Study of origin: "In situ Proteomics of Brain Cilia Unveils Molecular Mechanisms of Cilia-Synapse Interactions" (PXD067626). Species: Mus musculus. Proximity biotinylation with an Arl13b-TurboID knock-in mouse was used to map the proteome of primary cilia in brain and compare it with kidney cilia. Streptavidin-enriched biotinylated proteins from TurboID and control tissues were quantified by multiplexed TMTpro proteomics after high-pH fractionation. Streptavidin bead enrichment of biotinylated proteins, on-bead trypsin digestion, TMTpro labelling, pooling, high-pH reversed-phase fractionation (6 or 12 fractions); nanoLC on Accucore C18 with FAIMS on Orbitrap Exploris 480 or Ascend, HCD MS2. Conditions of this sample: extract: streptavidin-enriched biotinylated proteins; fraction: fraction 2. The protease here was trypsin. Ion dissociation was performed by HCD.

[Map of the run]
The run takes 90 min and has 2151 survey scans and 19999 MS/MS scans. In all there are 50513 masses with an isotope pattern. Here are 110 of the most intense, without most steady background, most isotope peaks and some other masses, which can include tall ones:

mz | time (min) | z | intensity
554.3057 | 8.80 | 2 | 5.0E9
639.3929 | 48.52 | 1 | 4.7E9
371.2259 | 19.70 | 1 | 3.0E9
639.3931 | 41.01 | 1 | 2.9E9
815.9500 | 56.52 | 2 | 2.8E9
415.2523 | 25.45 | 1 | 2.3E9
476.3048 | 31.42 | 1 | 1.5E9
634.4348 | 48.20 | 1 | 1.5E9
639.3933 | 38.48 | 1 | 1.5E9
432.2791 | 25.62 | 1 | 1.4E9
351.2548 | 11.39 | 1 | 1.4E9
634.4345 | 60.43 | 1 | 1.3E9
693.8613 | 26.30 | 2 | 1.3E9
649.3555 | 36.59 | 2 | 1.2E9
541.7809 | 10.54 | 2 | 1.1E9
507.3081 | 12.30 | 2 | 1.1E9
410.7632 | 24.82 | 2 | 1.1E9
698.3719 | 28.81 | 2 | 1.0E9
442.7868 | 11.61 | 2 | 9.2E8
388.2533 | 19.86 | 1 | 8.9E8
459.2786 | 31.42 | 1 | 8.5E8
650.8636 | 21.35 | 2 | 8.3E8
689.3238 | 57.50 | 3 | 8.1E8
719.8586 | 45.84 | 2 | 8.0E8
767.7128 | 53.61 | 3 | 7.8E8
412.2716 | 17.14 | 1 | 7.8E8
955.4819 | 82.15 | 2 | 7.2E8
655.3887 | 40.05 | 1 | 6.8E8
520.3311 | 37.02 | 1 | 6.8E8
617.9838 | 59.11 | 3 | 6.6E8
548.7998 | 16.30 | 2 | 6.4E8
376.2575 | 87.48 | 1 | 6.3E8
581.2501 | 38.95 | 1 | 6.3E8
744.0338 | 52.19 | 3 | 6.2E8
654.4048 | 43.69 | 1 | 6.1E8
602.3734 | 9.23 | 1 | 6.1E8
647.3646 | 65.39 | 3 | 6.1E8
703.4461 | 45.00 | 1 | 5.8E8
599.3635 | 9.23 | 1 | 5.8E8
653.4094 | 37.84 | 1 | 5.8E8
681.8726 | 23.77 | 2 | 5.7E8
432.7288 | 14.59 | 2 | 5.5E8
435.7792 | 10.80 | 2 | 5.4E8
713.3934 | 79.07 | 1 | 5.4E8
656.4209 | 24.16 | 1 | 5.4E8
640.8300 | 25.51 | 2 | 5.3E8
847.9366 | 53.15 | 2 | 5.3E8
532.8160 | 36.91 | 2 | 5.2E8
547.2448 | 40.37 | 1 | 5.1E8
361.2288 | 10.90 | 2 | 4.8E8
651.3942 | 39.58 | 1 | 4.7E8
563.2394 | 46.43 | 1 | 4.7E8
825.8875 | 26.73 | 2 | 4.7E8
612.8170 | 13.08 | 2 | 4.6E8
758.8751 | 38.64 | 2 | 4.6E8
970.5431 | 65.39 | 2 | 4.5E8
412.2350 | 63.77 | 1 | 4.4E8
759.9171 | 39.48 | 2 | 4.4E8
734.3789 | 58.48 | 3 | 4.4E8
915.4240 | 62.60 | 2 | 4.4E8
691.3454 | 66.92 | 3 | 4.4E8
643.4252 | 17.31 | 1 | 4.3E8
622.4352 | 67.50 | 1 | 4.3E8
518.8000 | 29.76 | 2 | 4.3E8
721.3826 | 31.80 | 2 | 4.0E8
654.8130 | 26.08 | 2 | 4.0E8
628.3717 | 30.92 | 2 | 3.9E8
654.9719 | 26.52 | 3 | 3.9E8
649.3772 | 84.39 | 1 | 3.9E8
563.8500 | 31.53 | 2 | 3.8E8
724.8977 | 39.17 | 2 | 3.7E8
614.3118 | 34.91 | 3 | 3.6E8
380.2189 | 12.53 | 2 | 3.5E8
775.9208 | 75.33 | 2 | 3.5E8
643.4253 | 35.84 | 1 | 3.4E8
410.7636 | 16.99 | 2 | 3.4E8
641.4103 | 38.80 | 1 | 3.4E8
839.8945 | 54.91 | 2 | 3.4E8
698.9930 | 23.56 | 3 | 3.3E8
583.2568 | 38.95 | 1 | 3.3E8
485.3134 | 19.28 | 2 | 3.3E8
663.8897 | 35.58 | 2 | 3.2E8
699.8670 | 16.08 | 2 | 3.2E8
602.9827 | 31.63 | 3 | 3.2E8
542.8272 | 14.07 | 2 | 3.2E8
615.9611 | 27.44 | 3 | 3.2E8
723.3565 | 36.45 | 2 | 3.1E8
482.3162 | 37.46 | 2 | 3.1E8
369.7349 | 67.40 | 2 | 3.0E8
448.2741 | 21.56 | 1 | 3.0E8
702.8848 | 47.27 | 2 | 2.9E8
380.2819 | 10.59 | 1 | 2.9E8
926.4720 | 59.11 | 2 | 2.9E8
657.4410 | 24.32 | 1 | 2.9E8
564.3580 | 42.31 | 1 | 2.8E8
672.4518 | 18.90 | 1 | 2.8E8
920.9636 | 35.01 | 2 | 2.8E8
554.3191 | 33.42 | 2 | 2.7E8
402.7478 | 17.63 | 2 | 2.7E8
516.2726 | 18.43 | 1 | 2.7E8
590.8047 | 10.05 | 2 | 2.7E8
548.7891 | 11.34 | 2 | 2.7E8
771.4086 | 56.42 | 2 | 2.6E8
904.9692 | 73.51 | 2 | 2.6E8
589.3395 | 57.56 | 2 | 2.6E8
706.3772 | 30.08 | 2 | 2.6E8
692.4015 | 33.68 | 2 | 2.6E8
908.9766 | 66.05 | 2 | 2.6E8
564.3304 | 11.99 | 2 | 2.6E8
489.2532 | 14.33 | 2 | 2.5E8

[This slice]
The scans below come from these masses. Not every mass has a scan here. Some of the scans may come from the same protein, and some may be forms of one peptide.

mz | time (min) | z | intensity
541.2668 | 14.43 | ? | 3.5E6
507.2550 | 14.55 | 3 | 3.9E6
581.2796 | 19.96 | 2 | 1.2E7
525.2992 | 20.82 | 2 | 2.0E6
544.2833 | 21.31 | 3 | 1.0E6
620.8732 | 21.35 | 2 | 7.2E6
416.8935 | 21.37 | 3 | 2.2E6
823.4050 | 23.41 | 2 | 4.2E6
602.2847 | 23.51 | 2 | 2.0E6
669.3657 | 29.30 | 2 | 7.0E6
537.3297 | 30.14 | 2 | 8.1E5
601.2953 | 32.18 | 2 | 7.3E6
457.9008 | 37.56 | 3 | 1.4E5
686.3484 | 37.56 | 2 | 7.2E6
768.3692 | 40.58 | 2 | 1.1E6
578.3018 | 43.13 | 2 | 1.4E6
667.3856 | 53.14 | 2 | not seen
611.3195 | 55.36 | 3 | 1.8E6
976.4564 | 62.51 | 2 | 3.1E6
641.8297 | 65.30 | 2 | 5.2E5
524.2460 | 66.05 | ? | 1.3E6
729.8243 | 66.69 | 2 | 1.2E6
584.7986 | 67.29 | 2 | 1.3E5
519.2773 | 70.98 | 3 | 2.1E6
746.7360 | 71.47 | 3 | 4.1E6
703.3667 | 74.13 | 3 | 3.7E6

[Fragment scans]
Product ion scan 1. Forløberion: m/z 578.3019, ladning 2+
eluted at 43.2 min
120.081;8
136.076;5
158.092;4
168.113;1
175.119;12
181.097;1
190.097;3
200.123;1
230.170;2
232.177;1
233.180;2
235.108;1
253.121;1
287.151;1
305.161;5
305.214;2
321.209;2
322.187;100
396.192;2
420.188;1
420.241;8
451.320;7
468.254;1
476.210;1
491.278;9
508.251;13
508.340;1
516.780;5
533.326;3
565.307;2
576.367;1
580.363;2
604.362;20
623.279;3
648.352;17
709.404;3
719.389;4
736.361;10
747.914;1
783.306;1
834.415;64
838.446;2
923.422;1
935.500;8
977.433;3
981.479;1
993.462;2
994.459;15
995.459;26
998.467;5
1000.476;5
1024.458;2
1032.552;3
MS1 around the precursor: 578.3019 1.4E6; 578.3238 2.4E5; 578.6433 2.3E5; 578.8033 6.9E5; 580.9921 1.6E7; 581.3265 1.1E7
Annotation:
- immonium F, 120.081
- y1-NH3, 158.092
- y1, 175.119
- y2-NH3, 305.161
- tag ion, 305.214
- y2, 322.187
- y3-NH3, 420.188
- b1, 420.241
- y4, 508.251
- b2, 533.326
- y5, 623.279
- b3, 648.352
- b4, 719.389
- y6, 736.361
- b5, 834.415
- b6, 981.479
Interpretation: (tmtpro)-DLDADFR (confident, 99%)

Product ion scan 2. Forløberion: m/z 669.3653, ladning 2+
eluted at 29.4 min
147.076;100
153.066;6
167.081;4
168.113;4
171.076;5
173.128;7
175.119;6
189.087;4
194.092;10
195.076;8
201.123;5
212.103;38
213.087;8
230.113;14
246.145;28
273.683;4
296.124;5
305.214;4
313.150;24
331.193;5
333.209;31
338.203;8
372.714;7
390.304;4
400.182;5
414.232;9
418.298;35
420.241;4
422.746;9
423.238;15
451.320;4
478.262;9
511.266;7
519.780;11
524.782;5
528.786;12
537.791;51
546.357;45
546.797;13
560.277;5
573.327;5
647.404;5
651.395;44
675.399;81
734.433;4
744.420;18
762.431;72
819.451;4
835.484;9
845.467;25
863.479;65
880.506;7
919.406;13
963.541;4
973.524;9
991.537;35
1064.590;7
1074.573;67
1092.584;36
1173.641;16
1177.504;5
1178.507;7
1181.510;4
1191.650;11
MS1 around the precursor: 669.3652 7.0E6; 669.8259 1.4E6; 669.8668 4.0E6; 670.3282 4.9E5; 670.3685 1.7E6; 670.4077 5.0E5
Annotation:
- y1, 147.076
- internal ST-H2O, 171.076
- internal TV-CO, 173.128
- internal ST, 189.087
- internal TV, 201.123
- internal TQ-H2O, 212.103
- internal TQ, 230.113
- y2, 246.145
- tag ion, 305.214
- a1, 390.304
- b1, 418.298
- b2, 546.357
- a3, 647.404
- b3, 675.399
- a4, 734.433
- b4-H2O, 744.420
- b4, 762.431
- a5, 835.484
- b5-H2O, 845.467
- b5, 863.479
- a6, 963.541
- b6-H2O, 973.524
- b6, 991.537
- a7, 1064.590
- b7-H2O, 1074.573
- b7, 1092.584
- b8-H2O, 1173.641
- b8, 1191.650
Interpretation: (tmtpro)-LQESTQTVQ (confident, 99%)

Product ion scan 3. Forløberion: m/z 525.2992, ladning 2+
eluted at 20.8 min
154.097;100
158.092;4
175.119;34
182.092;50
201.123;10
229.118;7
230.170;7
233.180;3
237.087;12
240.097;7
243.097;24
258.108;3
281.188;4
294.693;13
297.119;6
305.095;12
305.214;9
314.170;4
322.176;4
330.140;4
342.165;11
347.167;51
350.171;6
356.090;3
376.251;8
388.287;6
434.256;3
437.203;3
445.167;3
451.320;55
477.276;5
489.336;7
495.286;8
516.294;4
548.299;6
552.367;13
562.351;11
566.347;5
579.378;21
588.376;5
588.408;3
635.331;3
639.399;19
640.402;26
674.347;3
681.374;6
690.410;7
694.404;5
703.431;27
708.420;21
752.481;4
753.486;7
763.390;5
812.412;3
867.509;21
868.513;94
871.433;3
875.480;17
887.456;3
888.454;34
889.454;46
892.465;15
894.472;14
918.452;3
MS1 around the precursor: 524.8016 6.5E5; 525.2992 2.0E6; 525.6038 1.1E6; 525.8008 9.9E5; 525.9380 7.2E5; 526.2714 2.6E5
Annotation:
- y1-NH3, 158.092
- y1, 175.119
- tag ion, 305.214
- y3-NH3, 330.140
- y3, 347.167
- b1, 376.251
- y4-NH3, 445.167
- b2, 489.336
- p-H2O++, 516.294
- b3, 588.408
- y6, 674.347
- b4, 703.431
- b6, 875.480
Interpretation: (tmtpro)-AIVDGDR (fairly confident, 90%)

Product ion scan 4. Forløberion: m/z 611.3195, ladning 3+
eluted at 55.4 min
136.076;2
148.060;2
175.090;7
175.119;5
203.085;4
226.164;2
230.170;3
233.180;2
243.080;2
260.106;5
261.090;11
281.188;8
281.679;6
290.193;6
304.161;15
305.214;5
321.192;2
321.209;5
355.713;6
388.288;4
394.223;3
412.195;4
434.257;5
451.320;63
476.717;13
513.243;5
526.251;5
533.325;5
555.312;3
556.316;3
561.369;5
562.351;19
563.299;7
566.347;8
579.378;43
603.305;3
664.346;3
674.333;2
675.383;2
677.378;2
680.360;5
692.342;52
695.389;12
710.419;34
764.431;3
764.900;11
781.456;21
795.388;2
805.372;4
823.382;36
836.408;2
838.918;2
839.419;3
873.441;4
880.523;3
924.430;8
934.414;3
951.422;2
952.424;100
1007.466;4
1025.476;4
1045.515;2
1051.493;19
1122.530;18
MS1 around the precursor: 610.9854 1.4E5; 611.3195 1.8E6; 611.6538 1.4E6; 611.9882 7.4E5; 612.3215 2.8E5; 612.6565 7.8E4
Annotation:
- internal AM-CO, 175.090
- internal AM, 203.085
- y1++, 226.164
- internal EM-H2O, 243.080
- internal MQ, 260.106
- internal EM, 261.090
- y2-NH3++, 281.679
- y2++, 290.193
- tag ion, 305.214
- y3++, 355.713
- b1, 434.257
- y1, 451.320
- y2-H2O, 561.369
- y2-NH3, 562.351
- b2, 563.299
- y2, 579.378
- a3, 664.346
- b3-H2O, 674.333
- b3, 692.342
- y3, 710.419
- y4-NH3, 764.431
- y4, 781.456
- a4, 795.388
- b4-H2O, 805.372
- b4, 823.382
- y5, 880.523
- a5, 924.430
- b5-H2O, 934.414
- b5, 952.424
- b6, 1051.493
- b7, 1122.530
Interpretation: (tmtpro)-EEEMEVAMQK(tmtpro) (confident, 99%)

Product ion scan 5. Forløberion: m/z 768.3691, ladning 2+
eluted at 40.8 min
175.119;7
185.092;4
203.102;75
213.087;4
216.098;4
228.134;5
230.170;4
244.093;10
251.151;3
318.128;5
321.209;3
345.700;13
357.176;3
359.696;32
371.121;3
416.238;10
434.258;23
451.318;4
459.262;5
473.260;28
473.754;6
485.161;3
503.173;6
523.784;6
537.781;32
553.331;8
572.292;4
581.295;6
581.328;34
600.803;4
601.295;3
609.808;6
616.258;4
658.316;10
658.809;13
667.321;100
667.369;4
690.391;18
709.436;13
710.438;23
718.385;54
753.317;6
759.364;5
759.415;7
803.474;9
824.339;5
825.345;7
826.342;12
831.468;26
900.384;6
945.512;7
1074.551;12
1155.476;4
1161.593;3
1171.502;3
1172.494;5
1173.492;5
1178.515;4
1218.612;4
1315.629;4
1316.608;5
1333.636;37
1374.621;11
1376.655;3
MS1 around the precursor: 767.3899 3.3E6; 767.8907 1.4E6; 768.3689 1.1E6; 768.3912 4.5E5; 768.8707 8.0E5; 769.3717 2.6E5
Annotation:
- y2-H2O, 185.092
- y2, 203.102
- internal DP, 213.087
- internal NE-CO, 216.098
- internal LN, 228.134
- internal NE, 244.093
- internal HL, 251.151
- y3, 318.128
- internal LNE, 357.176
- b1, 434.258
- b5++, 473.260
- b6++, 537.781
- a2, 553.331
- b7-H2O++, 572.292
- b7++, 581.295
- b2, 581.328
- b8-H2O++, 600.803
- b8-NH3++, 601.295
- b8++, 609.808
- b9-H2O++, 658.316
- b9-NH3++, 658.809
- b9++, 667.321
- a3, 690.391
- b3, 718.385
- p-H2O++, 759.364
- a4, 803.474
- b4, 831.468
- b5, 945.512
- b6, 1074.551
- b7, 1161.593
- b8, 1218.612
- b9-H2O, 1315.629
- b9-NH3, 1316.608
- b9, 1333.636
Interpretation: (tmtpro)-EFHLNESGDPS (confident, 99%)

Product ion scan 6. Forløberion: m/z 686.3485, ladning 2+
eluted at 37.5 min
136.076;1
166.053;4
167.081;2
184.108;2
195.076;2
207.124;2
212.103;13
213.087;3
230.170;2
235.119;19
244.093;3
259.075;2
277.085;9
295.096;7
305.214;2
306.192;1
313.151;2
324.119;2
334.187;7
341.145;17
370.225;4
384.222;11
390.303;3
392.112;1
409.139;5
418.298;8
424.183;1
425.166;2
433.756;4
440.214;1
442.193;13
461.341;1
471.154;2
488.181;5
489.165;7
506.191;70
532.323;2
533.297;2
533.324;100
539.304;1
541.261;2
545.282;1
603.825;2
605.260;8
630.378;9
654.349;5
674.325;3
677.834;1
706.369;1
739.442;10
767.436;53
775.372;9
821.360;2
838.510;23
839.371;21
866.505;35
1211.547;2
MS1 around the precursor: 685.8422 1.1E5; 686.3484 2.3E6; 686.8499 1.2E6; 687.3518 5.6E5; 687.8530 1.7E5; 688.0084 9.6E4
Annotation:
- y1, 166.053
- internal PN-CO, 184.108
- internal PH-CO, 207.124
- internal PN, 212.103
- internal DP, 213.087
- internal PH, 235.119
- internal NE, 244.093
- y2-H2O, 277.085
- y2, 295.096
- tag ion, 305.214
- internal PHV, 334.187
- internal PNE, 341.145
- b4++, 384.222
- a1, 390.303
- y3-NH3, 392.112
- y3, 409.139
- b1, 418.298
- b5++, 433.756
- internal VPNE, 440.214
- y4-CH4SO, 442.193
- y4-H2O, 488.181
- y4-NH3, 489.165
- y4, 506.191
- b2, 533.324
- b7++, 539.304
- y5-CH4SO, 541.261
- internal PHVPN, 545.282
- b8++, 603.825
- y5, 605.260
- b3, 630.378
- p-CH4SO++, 654.349
- internal PHVPNE, 674.325
- p-NH3++, 677.834
- a4, 739.442
- b4, 767.436
- y7-CH4SO, 775.372
- y7-H2O, 821.360
- a5, 838.510
- y7, 839.371
- b5, 866.505
Interpretation: (tmtpro)-IDPHVPNEM(ox) (confident, 99%)

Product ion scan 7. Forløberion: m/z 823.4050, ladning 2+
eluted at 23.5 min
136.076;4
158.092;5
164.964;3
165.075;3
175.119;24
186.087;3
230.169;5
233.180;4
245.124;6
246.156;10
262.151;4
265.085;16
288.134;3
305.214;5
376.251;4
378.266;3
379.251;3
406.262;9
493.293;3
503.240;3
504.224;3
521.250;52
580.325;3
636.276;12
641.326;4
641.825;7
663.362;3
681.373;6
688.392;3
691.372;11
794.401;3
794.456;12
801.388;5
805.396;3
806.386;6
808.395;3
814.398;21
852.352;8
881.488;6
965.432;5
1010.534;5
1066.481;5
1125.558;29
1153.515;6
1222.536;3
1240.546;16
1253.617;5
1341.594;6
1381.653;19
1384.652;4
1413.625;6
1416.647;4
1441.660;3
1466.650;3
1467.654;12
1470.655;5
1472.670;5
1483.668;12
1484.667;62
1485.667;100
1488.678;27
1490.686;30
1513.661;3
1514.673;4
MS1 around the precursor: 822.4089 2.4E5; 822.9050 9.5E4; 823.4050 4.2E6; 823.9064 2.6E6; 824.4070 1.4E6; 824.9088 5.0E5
Annotation:
- y1-NH3, 158.092
- y1, 175.119
- y2-NH3, 245.124
- y2, 262.151
- tag ion, 305.214
- a1, 378.266
- b1, 406.262
- b2, 493.293
- y4-H2O, 503.240
- y4-NH3, 504.224
- y4, 521.250
- b3, 580.325
- y5, 636.276
- b4-H2O, 663.362
- b4, 681.373
- b5, 794.456
- p-H2O++, 814.398
- y7, 852.352
- b6, 881.488
- y8, 965.432
- b7, 1010.534
- y9, 1066.481
- b8, 1125.558
- y10, 1153.515
- y11-H2O, 1222.536
- y11, 1240.546
- b9, 1253.617
- b10, 1384.652
Interpretation: (tmtpro)-TSSTLSEDQMSR (confident, 99%)

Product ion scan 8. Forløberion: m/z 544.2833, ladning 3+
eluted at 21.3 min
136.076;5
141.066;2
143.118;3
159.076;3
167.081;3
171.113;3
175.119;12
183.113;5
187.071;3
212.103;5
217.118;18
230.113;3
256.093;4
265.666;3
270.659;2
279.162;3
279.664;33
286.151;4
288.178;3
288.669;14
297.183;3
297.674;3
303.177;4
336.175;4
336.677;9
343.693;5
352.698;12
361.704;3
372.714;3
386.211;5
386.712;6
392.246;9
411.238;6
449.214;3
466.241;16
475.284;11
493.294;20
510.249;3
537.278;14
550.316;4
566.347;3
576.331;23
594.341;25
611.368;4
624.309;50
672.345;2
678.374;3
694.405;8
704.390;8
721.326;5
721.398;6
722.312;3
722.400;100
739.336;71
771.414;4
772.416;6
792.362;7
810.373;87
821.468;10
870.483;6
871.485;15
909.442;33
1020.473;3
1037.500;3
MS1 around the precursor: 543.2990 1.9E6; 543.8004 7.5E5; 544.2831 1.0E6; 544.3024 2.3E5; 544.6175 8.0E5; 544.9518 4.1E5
Annotation:
- immonium Y, 136.076
- internal SA-H2O, 141.066
- internal VA-CO, 143.118
- internal SA, 159.076
- internal VA, 171.113
- y1, 175.119
- internal AD, 187.071
- internal TQ-H2O, 212.103
- internal TQ, 230.113
- y2-NH3, 286.151
- y2, 303.177
- b1, 392.246
- y3-NH3, 449.214
- y3, 466.241
- b2-H2O, 475.284
- b2, 493.294
- y9-H2O++, 510.249
- y4, 537.278
- a3, 566.347
- b3-H2O, 576.331
- b3, 594.341
- y5, 624.309
- a4, 694.405
- b4-H2O, 704.390
- y6-H2O, 721.326
- y6-NH3, 722.312
- b4, 722.400
- y6, 739.336
- y7-H2O, 792.362
- y7, 810.373
- b5, 821.468
- y8, 909.442
- y9-NH3, 1020.473
- y9, 1037.500
Interpretation: (tmtpro)-STTQVADSAYQR (confident, 99%)

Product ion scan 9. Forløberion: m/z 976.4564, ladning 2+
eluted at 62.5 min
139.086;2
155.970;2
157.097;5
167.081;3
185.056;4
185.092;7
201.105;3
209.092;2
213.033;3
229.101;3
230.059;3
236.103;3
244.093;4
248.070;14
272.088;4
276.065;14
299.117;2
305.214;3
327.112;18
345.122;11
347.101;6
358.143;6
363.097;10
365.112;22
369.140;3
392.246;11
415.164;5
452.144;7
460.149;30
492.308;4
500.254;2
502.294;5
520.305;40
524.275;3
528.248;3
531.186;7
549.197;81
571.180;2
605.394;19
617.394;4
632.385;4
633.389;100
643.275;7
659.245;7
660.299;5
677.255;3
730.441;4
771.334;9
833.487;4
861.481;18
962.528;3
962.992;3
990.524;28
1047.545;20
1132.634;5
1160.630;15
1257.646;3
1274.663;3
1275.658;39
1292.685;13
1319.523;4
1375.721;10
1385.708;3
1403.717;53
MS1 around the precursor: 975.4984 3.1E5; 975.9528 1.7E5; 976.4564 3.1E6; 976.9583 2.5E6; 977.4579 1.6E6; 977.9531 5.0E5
Annotation:
- internal PS-CO, 157.097
- internal PS-H2O, 167.081
- internal PS, 185.092
- internal PM-CO, 201.105
- internal PM, 229.101
- internal SC(cam)-H2O, 230.059
- internal DQ, 244.093
- internal SC(cam), 248.070
- internal C(cam)D, 276.065
- tag ion, 305.214
- internal PSC(cam)-H2O, 327.112
- internal PSC(cam), 345.122
- y3-H2O, 347.101
- internal PME, 358.143
- internal SC(cam)D, 363.097
- y3, 365.112
- b1, 392.246
- internal PMEG, 415.164
- y4, 452.144
- internal PSC(cam)D, 460.149
- a2, 492.308
- b2-H2O, 502.294
- b2, 520.305
- internal PMEGL, 528.248
- y5-H2O, 531.186
- y5, 549.197
- a3, 605.394
- b3, 633.389
- internal PMEGLD, 643.275
- y6-H2O, 659.245
- y6, 677.255
- b4, 730.441
- a5, 833.487
- b5, 861.481
- a6, 962.528
- b6, 990.524
- b7, 1047.545
- a8, 1132.634
- b8, 1160.630
- b9-H2O, 1257.646
- b9, 1275.658
- y12, 1319.523
- a10, 1375.721
- b10-H2O, 1385.708
- b10, 1403.717
Interpretation: (tmtpro)-SQLPMEGLDQPSC(cam)DA (confident, 99%)

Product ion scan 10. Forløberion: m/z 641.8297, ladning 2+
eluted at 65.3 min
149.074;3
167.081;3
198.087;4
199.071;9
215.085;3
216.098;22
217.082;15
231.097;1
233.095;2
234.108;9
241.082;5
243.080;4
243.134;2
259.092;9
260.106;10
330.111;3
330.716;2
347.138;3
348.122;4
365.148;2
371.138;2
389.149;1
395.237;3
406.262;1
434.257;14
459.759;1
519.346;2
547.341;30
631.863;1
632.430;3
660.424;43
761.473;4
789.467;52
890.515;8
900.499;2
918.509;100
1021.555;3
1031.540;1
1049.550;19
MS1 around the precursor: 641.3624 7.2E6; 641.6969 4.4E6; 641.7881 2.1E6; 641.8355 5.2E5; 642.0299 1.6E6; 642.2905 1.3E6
Annotation:
- y2-H2O, 216.098
- y2-NH3, 217.082
- internal EE-CO, 231.097
- y2, 234.108
- internal EE-H2O, 241.082
- internal LE, 243.134
- internal EE, 259.092
- internal MQ, 260.106
- y3-H2O, 347.138
- y3-NH3, 348.122
- y3, 365.148
- internal EMQ-H2O, 371.138
- internal EMQ, 389.149
- a1, 406.262
- b1, 434.257
- a2, 519.346
- b2, 547.341
- a3, 632.430
- b3, 660.424
- a4, 761.473
- b4, 789.467
- a5, 890.515
- b5-H2O, 900.499
- b5, 918.509
- a6, 1021.555
- b6-H2O, 1031.540
- b6, 1049.550
Interpretation: (tmtpro)-ELLEEMQS (confident, 99%)

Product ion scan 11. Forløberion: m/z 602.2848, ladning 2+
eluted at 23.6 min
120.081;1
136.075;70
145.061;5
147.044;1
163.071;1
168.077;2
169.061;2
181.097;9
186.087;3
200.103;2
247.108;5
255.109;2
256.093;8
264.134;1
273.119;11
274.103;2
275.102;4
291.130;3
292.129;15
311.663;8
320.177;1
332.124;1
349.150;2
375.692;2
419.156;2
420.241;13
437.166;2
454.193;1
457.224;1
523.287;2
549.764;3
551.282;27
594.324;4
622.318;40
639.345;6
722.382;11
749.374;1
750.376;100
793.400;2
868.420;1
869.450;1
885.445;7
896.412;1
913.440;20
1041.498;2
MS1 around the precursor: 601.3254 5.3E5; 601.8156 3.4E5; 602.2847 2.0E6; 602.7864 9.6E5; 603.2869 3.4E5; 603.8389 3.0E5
Annotation:
- immonium Y, 136.075
- y2-H2O, 145.061
- y2, 163.071
- internal QG, 186.087
- internal AQ, 200.103
- internal QY-CO, 264.134
- y3-H2O, 273.119
- y3-NH3, 274.103
- y3, 291.130
- internal QY, 292.129
- internal YQG, 349.150
- b1, 420.241
- y4-NH3, 437.166
- y4, 454.193
- a2, 523.287
- b2, 551.282
- a3, 594.324
- b3, 622.318
- a4, 722.382
- b4, 750.376
- a5, 885.445
- b5-NH3, 896.412
- b5, 913.440
- b6, 1041.498
Interpretation: (tmtpro)-DMAQYQGS (confident, 99%)

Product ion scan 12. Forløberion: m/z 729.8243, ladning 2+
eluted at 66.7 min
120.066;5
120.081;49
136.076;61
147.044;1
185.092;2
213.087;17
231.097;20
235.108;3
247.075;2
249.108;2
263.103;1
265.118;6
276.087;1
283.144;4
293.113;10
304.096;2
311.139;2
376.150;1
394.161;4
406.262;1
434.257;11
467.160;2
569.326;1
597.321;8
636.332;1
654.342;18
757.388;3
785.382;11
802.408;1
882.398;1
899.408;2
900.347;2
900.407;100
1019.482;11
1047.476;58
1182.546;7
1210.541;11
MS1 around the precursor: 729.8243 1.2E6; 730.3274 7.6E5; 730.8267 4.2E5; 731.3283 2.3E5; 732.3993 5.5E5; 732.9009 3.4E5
Annotation:
- y1, 120.066
- immonium F, 120.081
- immonium Y, 136.076
- y2-H2O, 231.097
- internal DF-CO, 235.108
- internal MD, 247.075
- y2, 249.108
- internal DF, 263.103
- internal YE-CO, 265.118
- internal FY-CO, 283.144
- internal YE, 293.113
- internal GMD, 304.096
- internal FY, 311.139
- y3-H2O, 394.161
- a1, 406.262
- b1, 434.257
- internal YGMD, 467.160
- a2, 569.326
- b2, 597.321
- b3-H2O, 636.332
- b3, 654.342
- a4, 757.388
- b4, 785.382
- b5-H2O, 882.398
- b5, 900.407
- a6, 1019.482
- b6, 1047.476
- a7, 1182.546
- b7, 1210.541
Interpretation: (tmtpro)-EYGMDFYET (confident, 99%)

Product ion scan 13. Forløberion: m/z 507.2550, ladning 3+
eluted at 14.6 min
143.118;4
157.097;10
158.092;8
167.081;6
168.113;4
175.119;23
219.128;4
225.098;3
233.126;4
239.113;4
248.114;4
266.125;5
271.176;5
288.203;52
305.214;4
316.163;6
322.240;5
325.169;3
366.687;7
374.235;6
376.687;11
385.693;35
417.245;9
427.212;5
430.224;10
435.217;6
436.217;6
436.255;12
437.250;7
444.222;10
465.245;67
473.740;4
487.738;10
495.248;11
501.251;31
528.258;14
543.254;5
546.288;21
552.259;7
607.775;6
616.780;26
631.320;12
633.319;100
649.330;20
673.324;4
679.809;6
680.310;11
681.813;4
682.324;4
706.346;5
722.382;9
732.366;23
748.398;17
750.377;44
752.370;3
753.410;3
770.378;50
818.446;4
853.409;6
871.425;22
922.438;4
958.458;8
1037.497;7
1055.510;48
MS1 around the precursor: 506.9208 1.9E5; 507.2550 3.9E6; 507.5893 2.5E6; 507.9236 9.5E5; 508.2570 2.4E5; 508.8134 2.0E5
Annotation:
- y1-NH3, 158.092
- y1, 175.119
- internal HS, 225.098
- internal TH, 239.113
- y2-NH3, 271.176
- y2, 288.203
- tag ion, 305.214
- y6-H2O++, 376.687
- y6++, 385.693
- y3, 417.245
- y7-H2O++, 427.212
- b5-H2O++, 435.217
- y7++, 436.217
- a1, 437.250
- b5++, 444.222
- b1, 465.245
- b6++, 487.738
- p-H2O+++, 501.251
- y9++, 528.258
- b7-H2O++, 543.254
- y4, 546.288
- b7++, 552.259
- b8-H2O++, 607.775
- b8++, 616.780
- b3-H2O, 631.320
- y5, 633.319
- b3, 649.330
- b9++, 673.324
- a4, 722.382
- b4-H2O, 732.366
- b4, 750.377
- y6-H2O, 752.370
- y6, 770.378
- y7-H2O, 853.409
- y7, 871.425
- y8, 958.458
- y9-H2O, 1037.497
- y9, 1055.510
Interpretation: (tmtpro)-C(cam)PSTHSEELR (confident, 99%)

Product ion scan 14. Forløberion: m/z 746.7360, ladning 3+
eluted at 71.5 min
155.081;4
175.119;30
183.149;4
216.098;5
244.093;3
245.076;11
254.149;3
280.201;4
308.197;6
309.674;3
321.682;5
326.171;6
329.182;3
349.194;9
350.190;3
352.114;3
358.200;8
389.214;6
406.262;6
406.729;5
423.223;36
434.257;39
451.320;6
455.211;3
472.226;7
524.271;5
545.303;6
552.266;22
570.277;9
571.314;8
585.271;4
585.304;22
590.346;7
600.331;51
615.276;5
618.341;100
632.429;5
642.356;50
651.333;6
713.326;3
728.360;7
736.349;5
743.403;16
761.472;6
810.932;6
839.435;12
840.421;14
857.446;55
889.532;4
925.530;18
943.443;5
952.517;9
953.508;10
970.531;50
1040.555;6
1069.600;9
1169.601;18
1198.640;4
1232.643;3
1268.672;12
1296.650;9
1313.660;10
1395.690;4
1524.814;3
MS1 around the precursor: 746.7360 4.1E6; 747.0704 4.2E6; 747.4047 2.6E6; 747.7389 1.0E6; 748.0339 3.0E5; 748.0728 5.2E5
Annotation:
- internal PG, 155.081
- y1, 175.119
- internal NT, 216.098
- internal DE, 245.076
- internal PGV, 254.149
- internal PPI, 308.197
- y6++, 321.682
- internal PID, 326.171
- internal INT, 329.182
- y3, 389.214
- a1, 406.262
- internal PPID, 423.223
- b1, 434.257
- internal PIDE, 455.211
- y5, 545.303
- internal PPIDE, 552.266
- a3, 590.346
- b3-H2O, 600.331
- b3, 618.341
- y6, 642.356
- internal PPIDEV, 651.333
- y7, 743.403
- y15++, 810.932
- y8-H2O, 839.435
- y8-NH3, 840.421
- y8, 857.446
- b6, 925.530
- y9-H2O, 952.517
- y9-NH3, 953.508
- y9, 970.531
- b7, 1040.555
- y10, 1069.600
- b8, 1169.601
- y11, 1198.640
- b9, 1268.672
- y12-NH3, 1296.650
- y12, 1313.660
Interpretation: (tmtpro)-EPSPPIDEVINTPGVVDR (confident, 99%)

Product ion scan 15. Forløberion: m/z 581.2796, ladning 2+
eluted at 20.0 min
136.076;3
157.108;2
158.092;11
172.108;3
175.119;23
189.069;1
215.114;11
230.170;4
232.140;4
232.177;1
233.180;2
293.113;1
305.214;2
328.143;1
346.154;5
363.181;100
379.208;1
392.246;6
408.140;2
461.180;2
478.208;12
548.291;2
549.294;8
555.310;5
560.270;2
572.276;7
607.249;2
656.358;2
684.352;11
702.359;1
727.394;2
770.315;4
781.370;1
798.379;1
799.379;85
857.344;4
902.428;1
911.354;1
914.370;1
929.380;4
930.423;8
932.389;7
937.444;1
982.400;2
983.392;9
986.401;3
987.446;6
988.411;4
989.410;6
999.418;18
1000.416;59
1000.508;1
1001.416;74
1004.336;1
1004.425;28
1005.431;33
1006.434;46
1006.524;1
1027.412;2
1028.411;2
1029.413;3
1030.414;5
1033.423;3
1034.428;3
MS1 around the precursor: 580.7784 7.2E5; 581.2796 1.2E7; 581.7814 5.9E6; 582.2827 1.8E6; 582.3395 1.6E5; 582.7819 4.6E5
Annotation:
- immonium Y, 136.076
- y1-H2O, 157.108
- y1-NH3, 158.092
- y1, 175.119
- internal MG, 189.069
- y2-NH3, 215.114
- y2, 232.140
- internal YE, 293.113
- tag ion, 305.214
- y3-NH3, 346.154
- y3, 363.181
- b1, 392.246
- internal YED, 408.140
- y4-NH3, 461.180
- y4, 478.208
- b2, 555.310
- p-H2O++, 572.276
- y5, 607.249
- a3, 656.358
- b3, 684.352
- y6, 770.315
- b4-H2O, 781.370
- b4, 799.379
- a5, 902.428
- b5, 930.423
- b6, 987.446
Interpretation: (tmtpro)-SYEDMGR (leaning, 75%)

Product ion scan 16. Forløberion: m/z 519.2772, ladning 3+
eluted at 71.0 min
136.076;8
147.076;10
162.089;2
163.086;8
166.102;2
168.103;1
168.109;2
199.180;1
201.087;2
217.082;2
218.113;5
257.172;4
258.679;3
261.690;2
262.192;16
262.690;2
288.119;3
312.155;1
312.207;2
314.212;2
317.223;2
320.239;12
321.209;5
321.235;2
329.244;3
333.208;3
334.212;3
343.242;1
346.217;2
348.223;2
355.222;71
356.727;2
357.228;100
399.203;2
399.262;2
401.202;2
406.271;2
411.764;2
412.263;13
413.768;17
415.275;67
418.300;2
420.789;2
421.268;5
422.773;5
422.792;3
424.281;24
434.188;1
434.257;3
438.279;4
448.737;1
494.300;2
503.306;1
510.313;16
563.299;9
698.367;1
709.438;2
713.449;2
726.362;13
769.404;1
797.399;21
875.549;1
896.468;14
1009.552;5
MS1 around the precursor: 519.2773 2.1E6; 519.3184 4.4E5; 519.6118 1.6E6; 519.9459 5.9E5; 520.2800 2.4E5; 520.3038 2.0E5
Annotation: nothing assigned
Interpretation: not identified

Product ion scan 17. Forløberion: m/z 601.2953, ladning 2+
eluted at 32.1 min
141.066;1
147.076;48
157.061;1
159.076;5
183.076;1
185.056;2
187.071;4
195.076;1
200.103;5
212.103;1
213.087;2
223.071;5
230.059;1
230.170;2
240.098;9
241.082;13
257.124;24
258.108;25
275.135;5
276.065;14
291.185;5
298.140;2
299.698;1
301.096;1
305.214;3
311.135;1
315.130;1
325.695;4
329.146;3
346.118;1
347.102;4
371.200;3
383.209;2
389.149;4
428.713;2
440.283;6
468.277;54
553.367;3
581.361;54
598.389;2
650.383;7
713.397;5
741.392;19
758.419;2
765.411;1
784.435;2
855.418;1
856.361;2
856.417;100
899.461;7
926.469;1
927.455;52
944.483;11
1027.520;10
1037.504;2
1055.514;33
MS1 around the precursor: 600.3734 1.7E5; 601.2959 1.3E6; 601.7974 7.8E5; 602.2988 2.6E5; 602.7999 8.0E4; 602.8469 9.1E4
Annotation:
- y1, 147.076
- internal DA-CO, 159.076
- internal DA, 187.071
- internal AQ, 200.103
- y2-H2O, 257.124
- y2-NH3, 258.108
- y2, 275.135
- internal C(cam)D, 276.065
- tag ion, 305.214
- internal DAQ, 315.130
- y3-NH3, 329.146
- internal C(cam)DA, 347.102
- internal LC(cam)D, 389.149
- a1, 440.283
- b1, 468.277
- a2, 553.367
- b2, 581.361
- a3, 713.397
- b3, 741.392
- b4, 856.417
- a5, 899.461
- b5, 927.455
- a6, 1027.520
- b6-H2O, 1037.504
- b6, 1055.514
Interpretation: (tmtpro)-YLC(cam)DAQQ (confident, 99%)

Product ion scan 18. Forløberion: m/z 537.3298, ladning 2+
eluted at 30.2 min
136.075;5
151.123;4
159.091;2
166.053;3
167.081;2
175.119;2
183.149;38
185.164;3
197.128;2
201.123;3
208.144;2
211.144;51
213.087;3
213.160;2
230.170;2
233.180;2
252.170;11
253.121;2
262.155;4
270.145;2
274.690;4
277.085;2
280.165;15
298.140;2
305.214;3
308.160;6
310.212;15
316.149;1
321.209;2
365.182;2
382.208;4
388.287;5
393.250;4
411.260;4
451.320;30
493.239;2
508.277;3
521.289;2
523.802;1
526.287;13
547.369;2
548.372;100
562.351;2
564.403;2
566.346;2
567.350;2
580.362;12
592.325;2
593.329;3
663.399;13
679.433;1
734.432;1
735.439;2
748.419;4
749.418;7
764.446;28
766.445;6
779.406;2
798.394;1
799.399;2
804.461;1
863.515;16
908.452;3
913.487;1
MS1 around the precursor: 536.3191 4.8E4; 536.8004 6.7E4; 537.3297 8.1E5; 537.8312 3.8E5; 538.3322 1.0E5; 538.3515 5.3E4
Annotation:
- a2, 183.149
- internal TV, 201.123
- b2, 211.144
- internal DP, 213.087
- internal TVD-H2O, 298.140
- tag ion, 305.214
- internal TVD, 316.149
- b4-H2O, 393.250
- b4, 411.260
- y1, 451.320
- b5-H2O, 508.277
- b5, 526.287
- y2, 548.372
- y3, 663.399
- y5, 863.515
Interpretation: LPTVDPK(tmtpro) (tentative, 40%) / LPTDVPK(tmtpro) (doubtful, 25%)
The order of two neighbouring residues is in doubt.

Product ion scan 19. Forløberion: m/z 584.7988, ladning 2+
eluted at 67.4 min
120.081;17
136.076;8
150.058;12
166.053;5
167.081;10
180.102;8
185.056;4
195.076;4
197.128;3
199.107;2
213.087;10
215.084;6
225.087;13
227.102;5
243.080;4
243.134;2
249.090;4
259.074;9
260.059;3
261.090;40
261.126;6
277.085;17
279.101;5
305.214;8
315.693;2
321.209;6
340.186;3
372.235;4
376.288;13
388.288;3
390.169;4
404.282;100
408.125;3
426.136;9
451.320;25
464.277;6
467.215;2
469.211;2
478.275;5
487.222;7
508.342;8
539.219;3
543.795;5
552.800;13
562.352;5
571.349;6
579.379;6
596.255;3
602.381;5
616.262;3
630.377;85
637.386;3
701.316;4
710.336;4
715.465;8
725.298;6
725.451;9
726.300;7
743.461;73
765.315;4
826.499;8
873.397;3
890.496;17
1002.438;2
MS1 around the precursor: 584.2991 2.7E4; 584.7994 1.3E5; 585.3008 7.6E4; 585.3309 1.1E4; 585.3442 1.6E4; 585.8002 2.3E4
Annotation:
- y1, 150.058
- internal PE-CO, 199.107
- internal PE, 227.102
- internal EL, 243.134
- internal M(ox)E-CO, 249.090
- internal M(ox)E-H2O, 259.074
- y2-H2O, 261.090
- internal LM(ox), 261.126
- internal M(ox)E, 277.085
- y2, 279.101
- tag ion, 305.214
- internal PEL, 340.186
- a1, 376.288
- internal ELM(ox), 390.169
- b1, 404.282
- y3-H2O, 408.125
- y3, 426.136
- internal PELM(ox), 487.222
- y4, 539.219
- p-CH4SO++, 552.800
- a3, 602.381
- internal PELM(ox)E, 616.262
- b3, 630.377
- y6-CH4SO, 701.316
- a4, 715.465
- b4-H2O, 725.451
- b4, 743.461
- y6, 765.315
- b5-CH4SO, 826.499
- b5, 890.496
Interpretation: (tmtpro)-VPELM(ox)EM (confident, 98%)

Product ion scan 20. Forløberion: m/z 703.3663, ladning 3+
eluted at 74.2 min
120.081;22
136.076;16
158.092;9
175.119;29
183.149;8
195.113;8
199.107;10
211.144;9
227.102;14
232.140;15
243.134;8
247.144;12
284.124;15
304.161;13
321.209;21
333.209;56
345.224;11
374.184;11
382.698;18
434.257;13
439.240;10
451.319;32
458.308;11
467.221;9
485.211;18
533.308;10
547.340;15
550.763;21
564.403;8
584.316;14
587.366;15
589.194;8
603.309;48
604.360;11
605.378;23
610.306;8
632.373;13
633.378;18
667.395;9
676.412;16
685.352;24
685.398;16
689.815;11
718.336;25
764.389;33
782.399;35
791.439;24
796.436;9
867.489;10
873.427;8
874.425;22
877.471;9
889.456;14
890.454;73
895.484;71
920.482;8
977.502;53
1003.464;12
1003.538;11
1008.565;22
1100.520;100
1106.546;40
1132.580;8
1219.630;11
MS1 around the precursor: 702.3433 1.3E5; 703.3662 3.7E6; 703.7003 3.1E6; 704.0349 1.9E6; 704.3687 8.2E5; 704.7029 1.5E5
Annotation:
- immonium F, 120.081
- y1-NH3, 158.092
- y1, 175.119
- internal PEG, 284.124
- y2, 304.161
- y10++, 550.763
- y5, 603.309
- y6, 718.336
- b4-H2O, 764.389
- b4, 782.399
- a5, 867.489
- y8, 874.425
- b5-H2O, 877.471
- b5, 895.484
- y9, 1003.464
- b6, 1008.565
- y10, 1100.520
Interpretation: (tmtpro)-DNFTLIPEGVN(deam)GIEER (confident, 99%)

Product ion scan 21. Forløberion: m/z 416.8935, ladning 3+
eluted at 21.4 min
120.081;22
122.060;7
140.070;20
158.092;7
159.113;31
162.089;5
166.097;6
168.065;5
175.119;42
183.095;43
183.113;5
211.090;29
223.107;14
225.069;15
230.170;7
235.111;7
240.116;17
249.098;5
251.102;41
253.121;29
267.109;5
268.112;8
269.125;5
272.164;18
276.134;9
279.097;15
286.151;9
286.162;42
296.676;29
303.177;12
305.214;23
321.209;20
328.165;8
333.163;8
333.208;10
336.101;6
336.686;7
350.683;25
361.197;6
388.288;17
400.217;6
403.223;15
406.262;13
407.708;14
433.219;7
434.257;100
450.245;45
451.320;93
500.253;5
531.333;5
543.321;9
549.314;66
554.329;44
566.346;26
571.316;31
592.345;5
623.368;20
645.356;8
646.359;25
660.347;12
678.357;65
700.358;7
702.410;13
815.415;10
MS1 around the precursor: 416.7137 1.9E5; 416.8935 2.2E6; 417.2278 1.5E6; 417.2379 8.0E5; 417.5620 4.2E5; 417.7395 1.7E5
Annotation:
- immonium F, 120.081
- y1-NH3, 158.092
- y1, 175.119
- internal HE-H2O, 249.098
- internal HE, 267.109
- internal FQ, 276.134
- y2-NH3, 286.151
- b2++, 286.162
- y2, 303.177
- tag ion, 305.214
- b3++, 350.683
- b4++, 400.217
- a1, 406.262
- y3-NH3, 433.219
- b1, 434.257
- y3, 450.245
- a2, 543.321
- y4, 549.314
- b2, 571.316
- y5-H2O, 660.347
- y5, 678.357
- b3, 700.358
- y6, 815.415
Interpretation: (tmtpro)-EHEVFQR (confident, 99%)

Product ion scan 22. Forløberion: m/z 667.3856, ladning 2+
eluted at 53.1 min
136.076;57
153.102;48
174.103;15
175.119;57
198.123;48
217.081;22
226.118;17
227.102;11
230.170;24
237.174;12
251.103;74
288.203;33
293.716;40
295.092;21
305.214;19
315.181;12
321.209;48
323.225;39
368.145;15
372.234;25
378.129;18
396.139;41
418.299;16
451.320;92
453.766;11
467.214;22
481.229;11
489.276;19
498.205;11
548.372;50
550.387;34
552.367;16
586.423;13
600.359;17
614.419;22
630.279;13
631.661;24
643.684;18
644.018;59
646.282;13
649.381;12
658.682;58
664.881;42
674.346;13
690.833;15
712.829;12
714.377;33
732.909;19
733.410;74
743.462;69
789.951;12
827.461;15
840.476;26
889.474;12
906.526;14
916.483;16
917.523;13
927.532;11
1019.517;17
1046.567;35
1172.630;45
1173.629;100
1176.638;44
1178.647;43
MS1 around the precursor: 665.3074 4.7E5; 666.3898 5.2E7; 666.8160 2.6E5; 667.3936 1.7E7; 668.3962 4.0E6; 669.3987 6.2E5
Annotation:
- y1, 175.119
- y2, 288.203
- tag ion, 305.214
- b1, 418.299
- y5, 674.346
- b5, 917.523
- b6, 1046.567
Interpretation: (tmtpro)-LLEQEEIR (fairly confident, 90%)

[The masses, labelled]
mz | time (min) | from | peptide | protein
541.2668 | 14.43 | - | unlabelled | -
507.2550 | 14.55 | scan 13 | (tmtpro)-C(cam)PSTHSEELR | Gclm
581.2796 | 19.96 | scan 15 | (tmtpro)-SYEDMGR (uncertain) | -
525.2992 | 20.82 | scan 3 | (tmtpro)-AIVDGDR | Cdc42bpb
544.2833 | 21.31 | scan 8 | (tmtpro)-STTQVADSAYQR | Exoc4
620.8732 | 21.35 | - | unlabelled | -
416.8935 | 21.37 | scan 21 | (tmtpro)-EHEVFQR | Dnaja2
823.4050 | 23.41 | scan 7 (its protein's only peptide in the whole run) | (tmtpro)-TSSTLSEDQMSR | Pik3c3 (rests on one peptide)
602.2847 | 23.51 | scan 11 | (tmtpro)-DMAQYQGS | Sacs
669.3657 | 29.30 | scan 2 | (tmtpro)-LQESTQTVQ | Cdc42bpb (or a close relative)
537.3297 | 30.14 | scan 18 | LPTVDPK(tmtpro) (only a guess) | -
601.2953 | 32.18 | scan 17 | (tmtpro)-YLC(cam)DAQQ | Lancl1
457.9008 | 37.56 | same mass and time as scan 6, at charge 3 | (tmtpro)-IDPHVPNEM(ox) | Lancl1
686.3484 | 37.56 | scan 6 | (tmtpro)-IDPHVPNEM(ox) | Lancl1
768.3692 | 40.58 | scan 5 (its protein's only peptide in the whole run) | (tmtpro)-EFHLNESGDPS | Set (rests on one peptide)
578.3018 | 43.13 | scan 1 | (tmtpro)-DLDADFR | Sacs
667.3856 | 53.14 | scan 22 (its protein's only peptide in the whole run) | (tmtpro)-LLEQEEIR | Krt222 (or a close relative) (rests on one peptide)
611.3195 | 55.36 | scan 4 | (tmtpro)-EEEMEVAMQK(tmtpro) | Cdc42bpb
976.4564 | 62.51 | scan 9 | (tmtpro)-SQLPMEGLDQPSC(cam)DA | Cdc42bpb
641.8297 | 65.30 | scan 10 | (tmtpro)-ELLEEMQS | Cdc42bpb
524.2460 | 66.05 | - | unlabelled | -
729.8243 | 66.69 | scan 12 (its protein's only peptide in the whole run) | (tmtpro)-EYGMDFYET | Rab15 (rests on one peptide)
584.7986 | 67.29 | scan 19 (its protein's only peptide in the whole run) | (tmtpro)-VPELM(ox)EM | Ap1g1 (rests on one peptide)
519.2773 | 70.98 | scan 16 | unlabelled | -
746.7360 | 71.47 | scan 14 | (tmtpro)-EPSPPIDEVINTPGVVDR | Kpna6
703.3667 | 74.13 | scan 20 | (tmtpro)-DNFTLIPEGVN(deam)GIEER | Crmp1 (or a close relative)

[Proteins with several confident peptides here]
- Scans 1 and 11: 2 peptides of Sacsin (Sacs, Q9JLC8). These scans cover residues 147-154 and 2671-2677 of its 4582 residues.
- Scans 2, 3, 4, 9 and 10: 5 peptides of Serine/threonine-protein kinase MRCK beta (Cdc42bpb, Q7TT50). These scans cover residues 461-469, 602-611, 920-927, 1248-1254 and 1699-1713 of its 1713 residues. 1 of the peptides could also come from a close relative.
- Scans 6 and 17: 2 peptides of Glutathione S-transferase LANCL1 (Lancl1, O89112). These scans cover residues 143-151 and 298-304 of its 399 residues.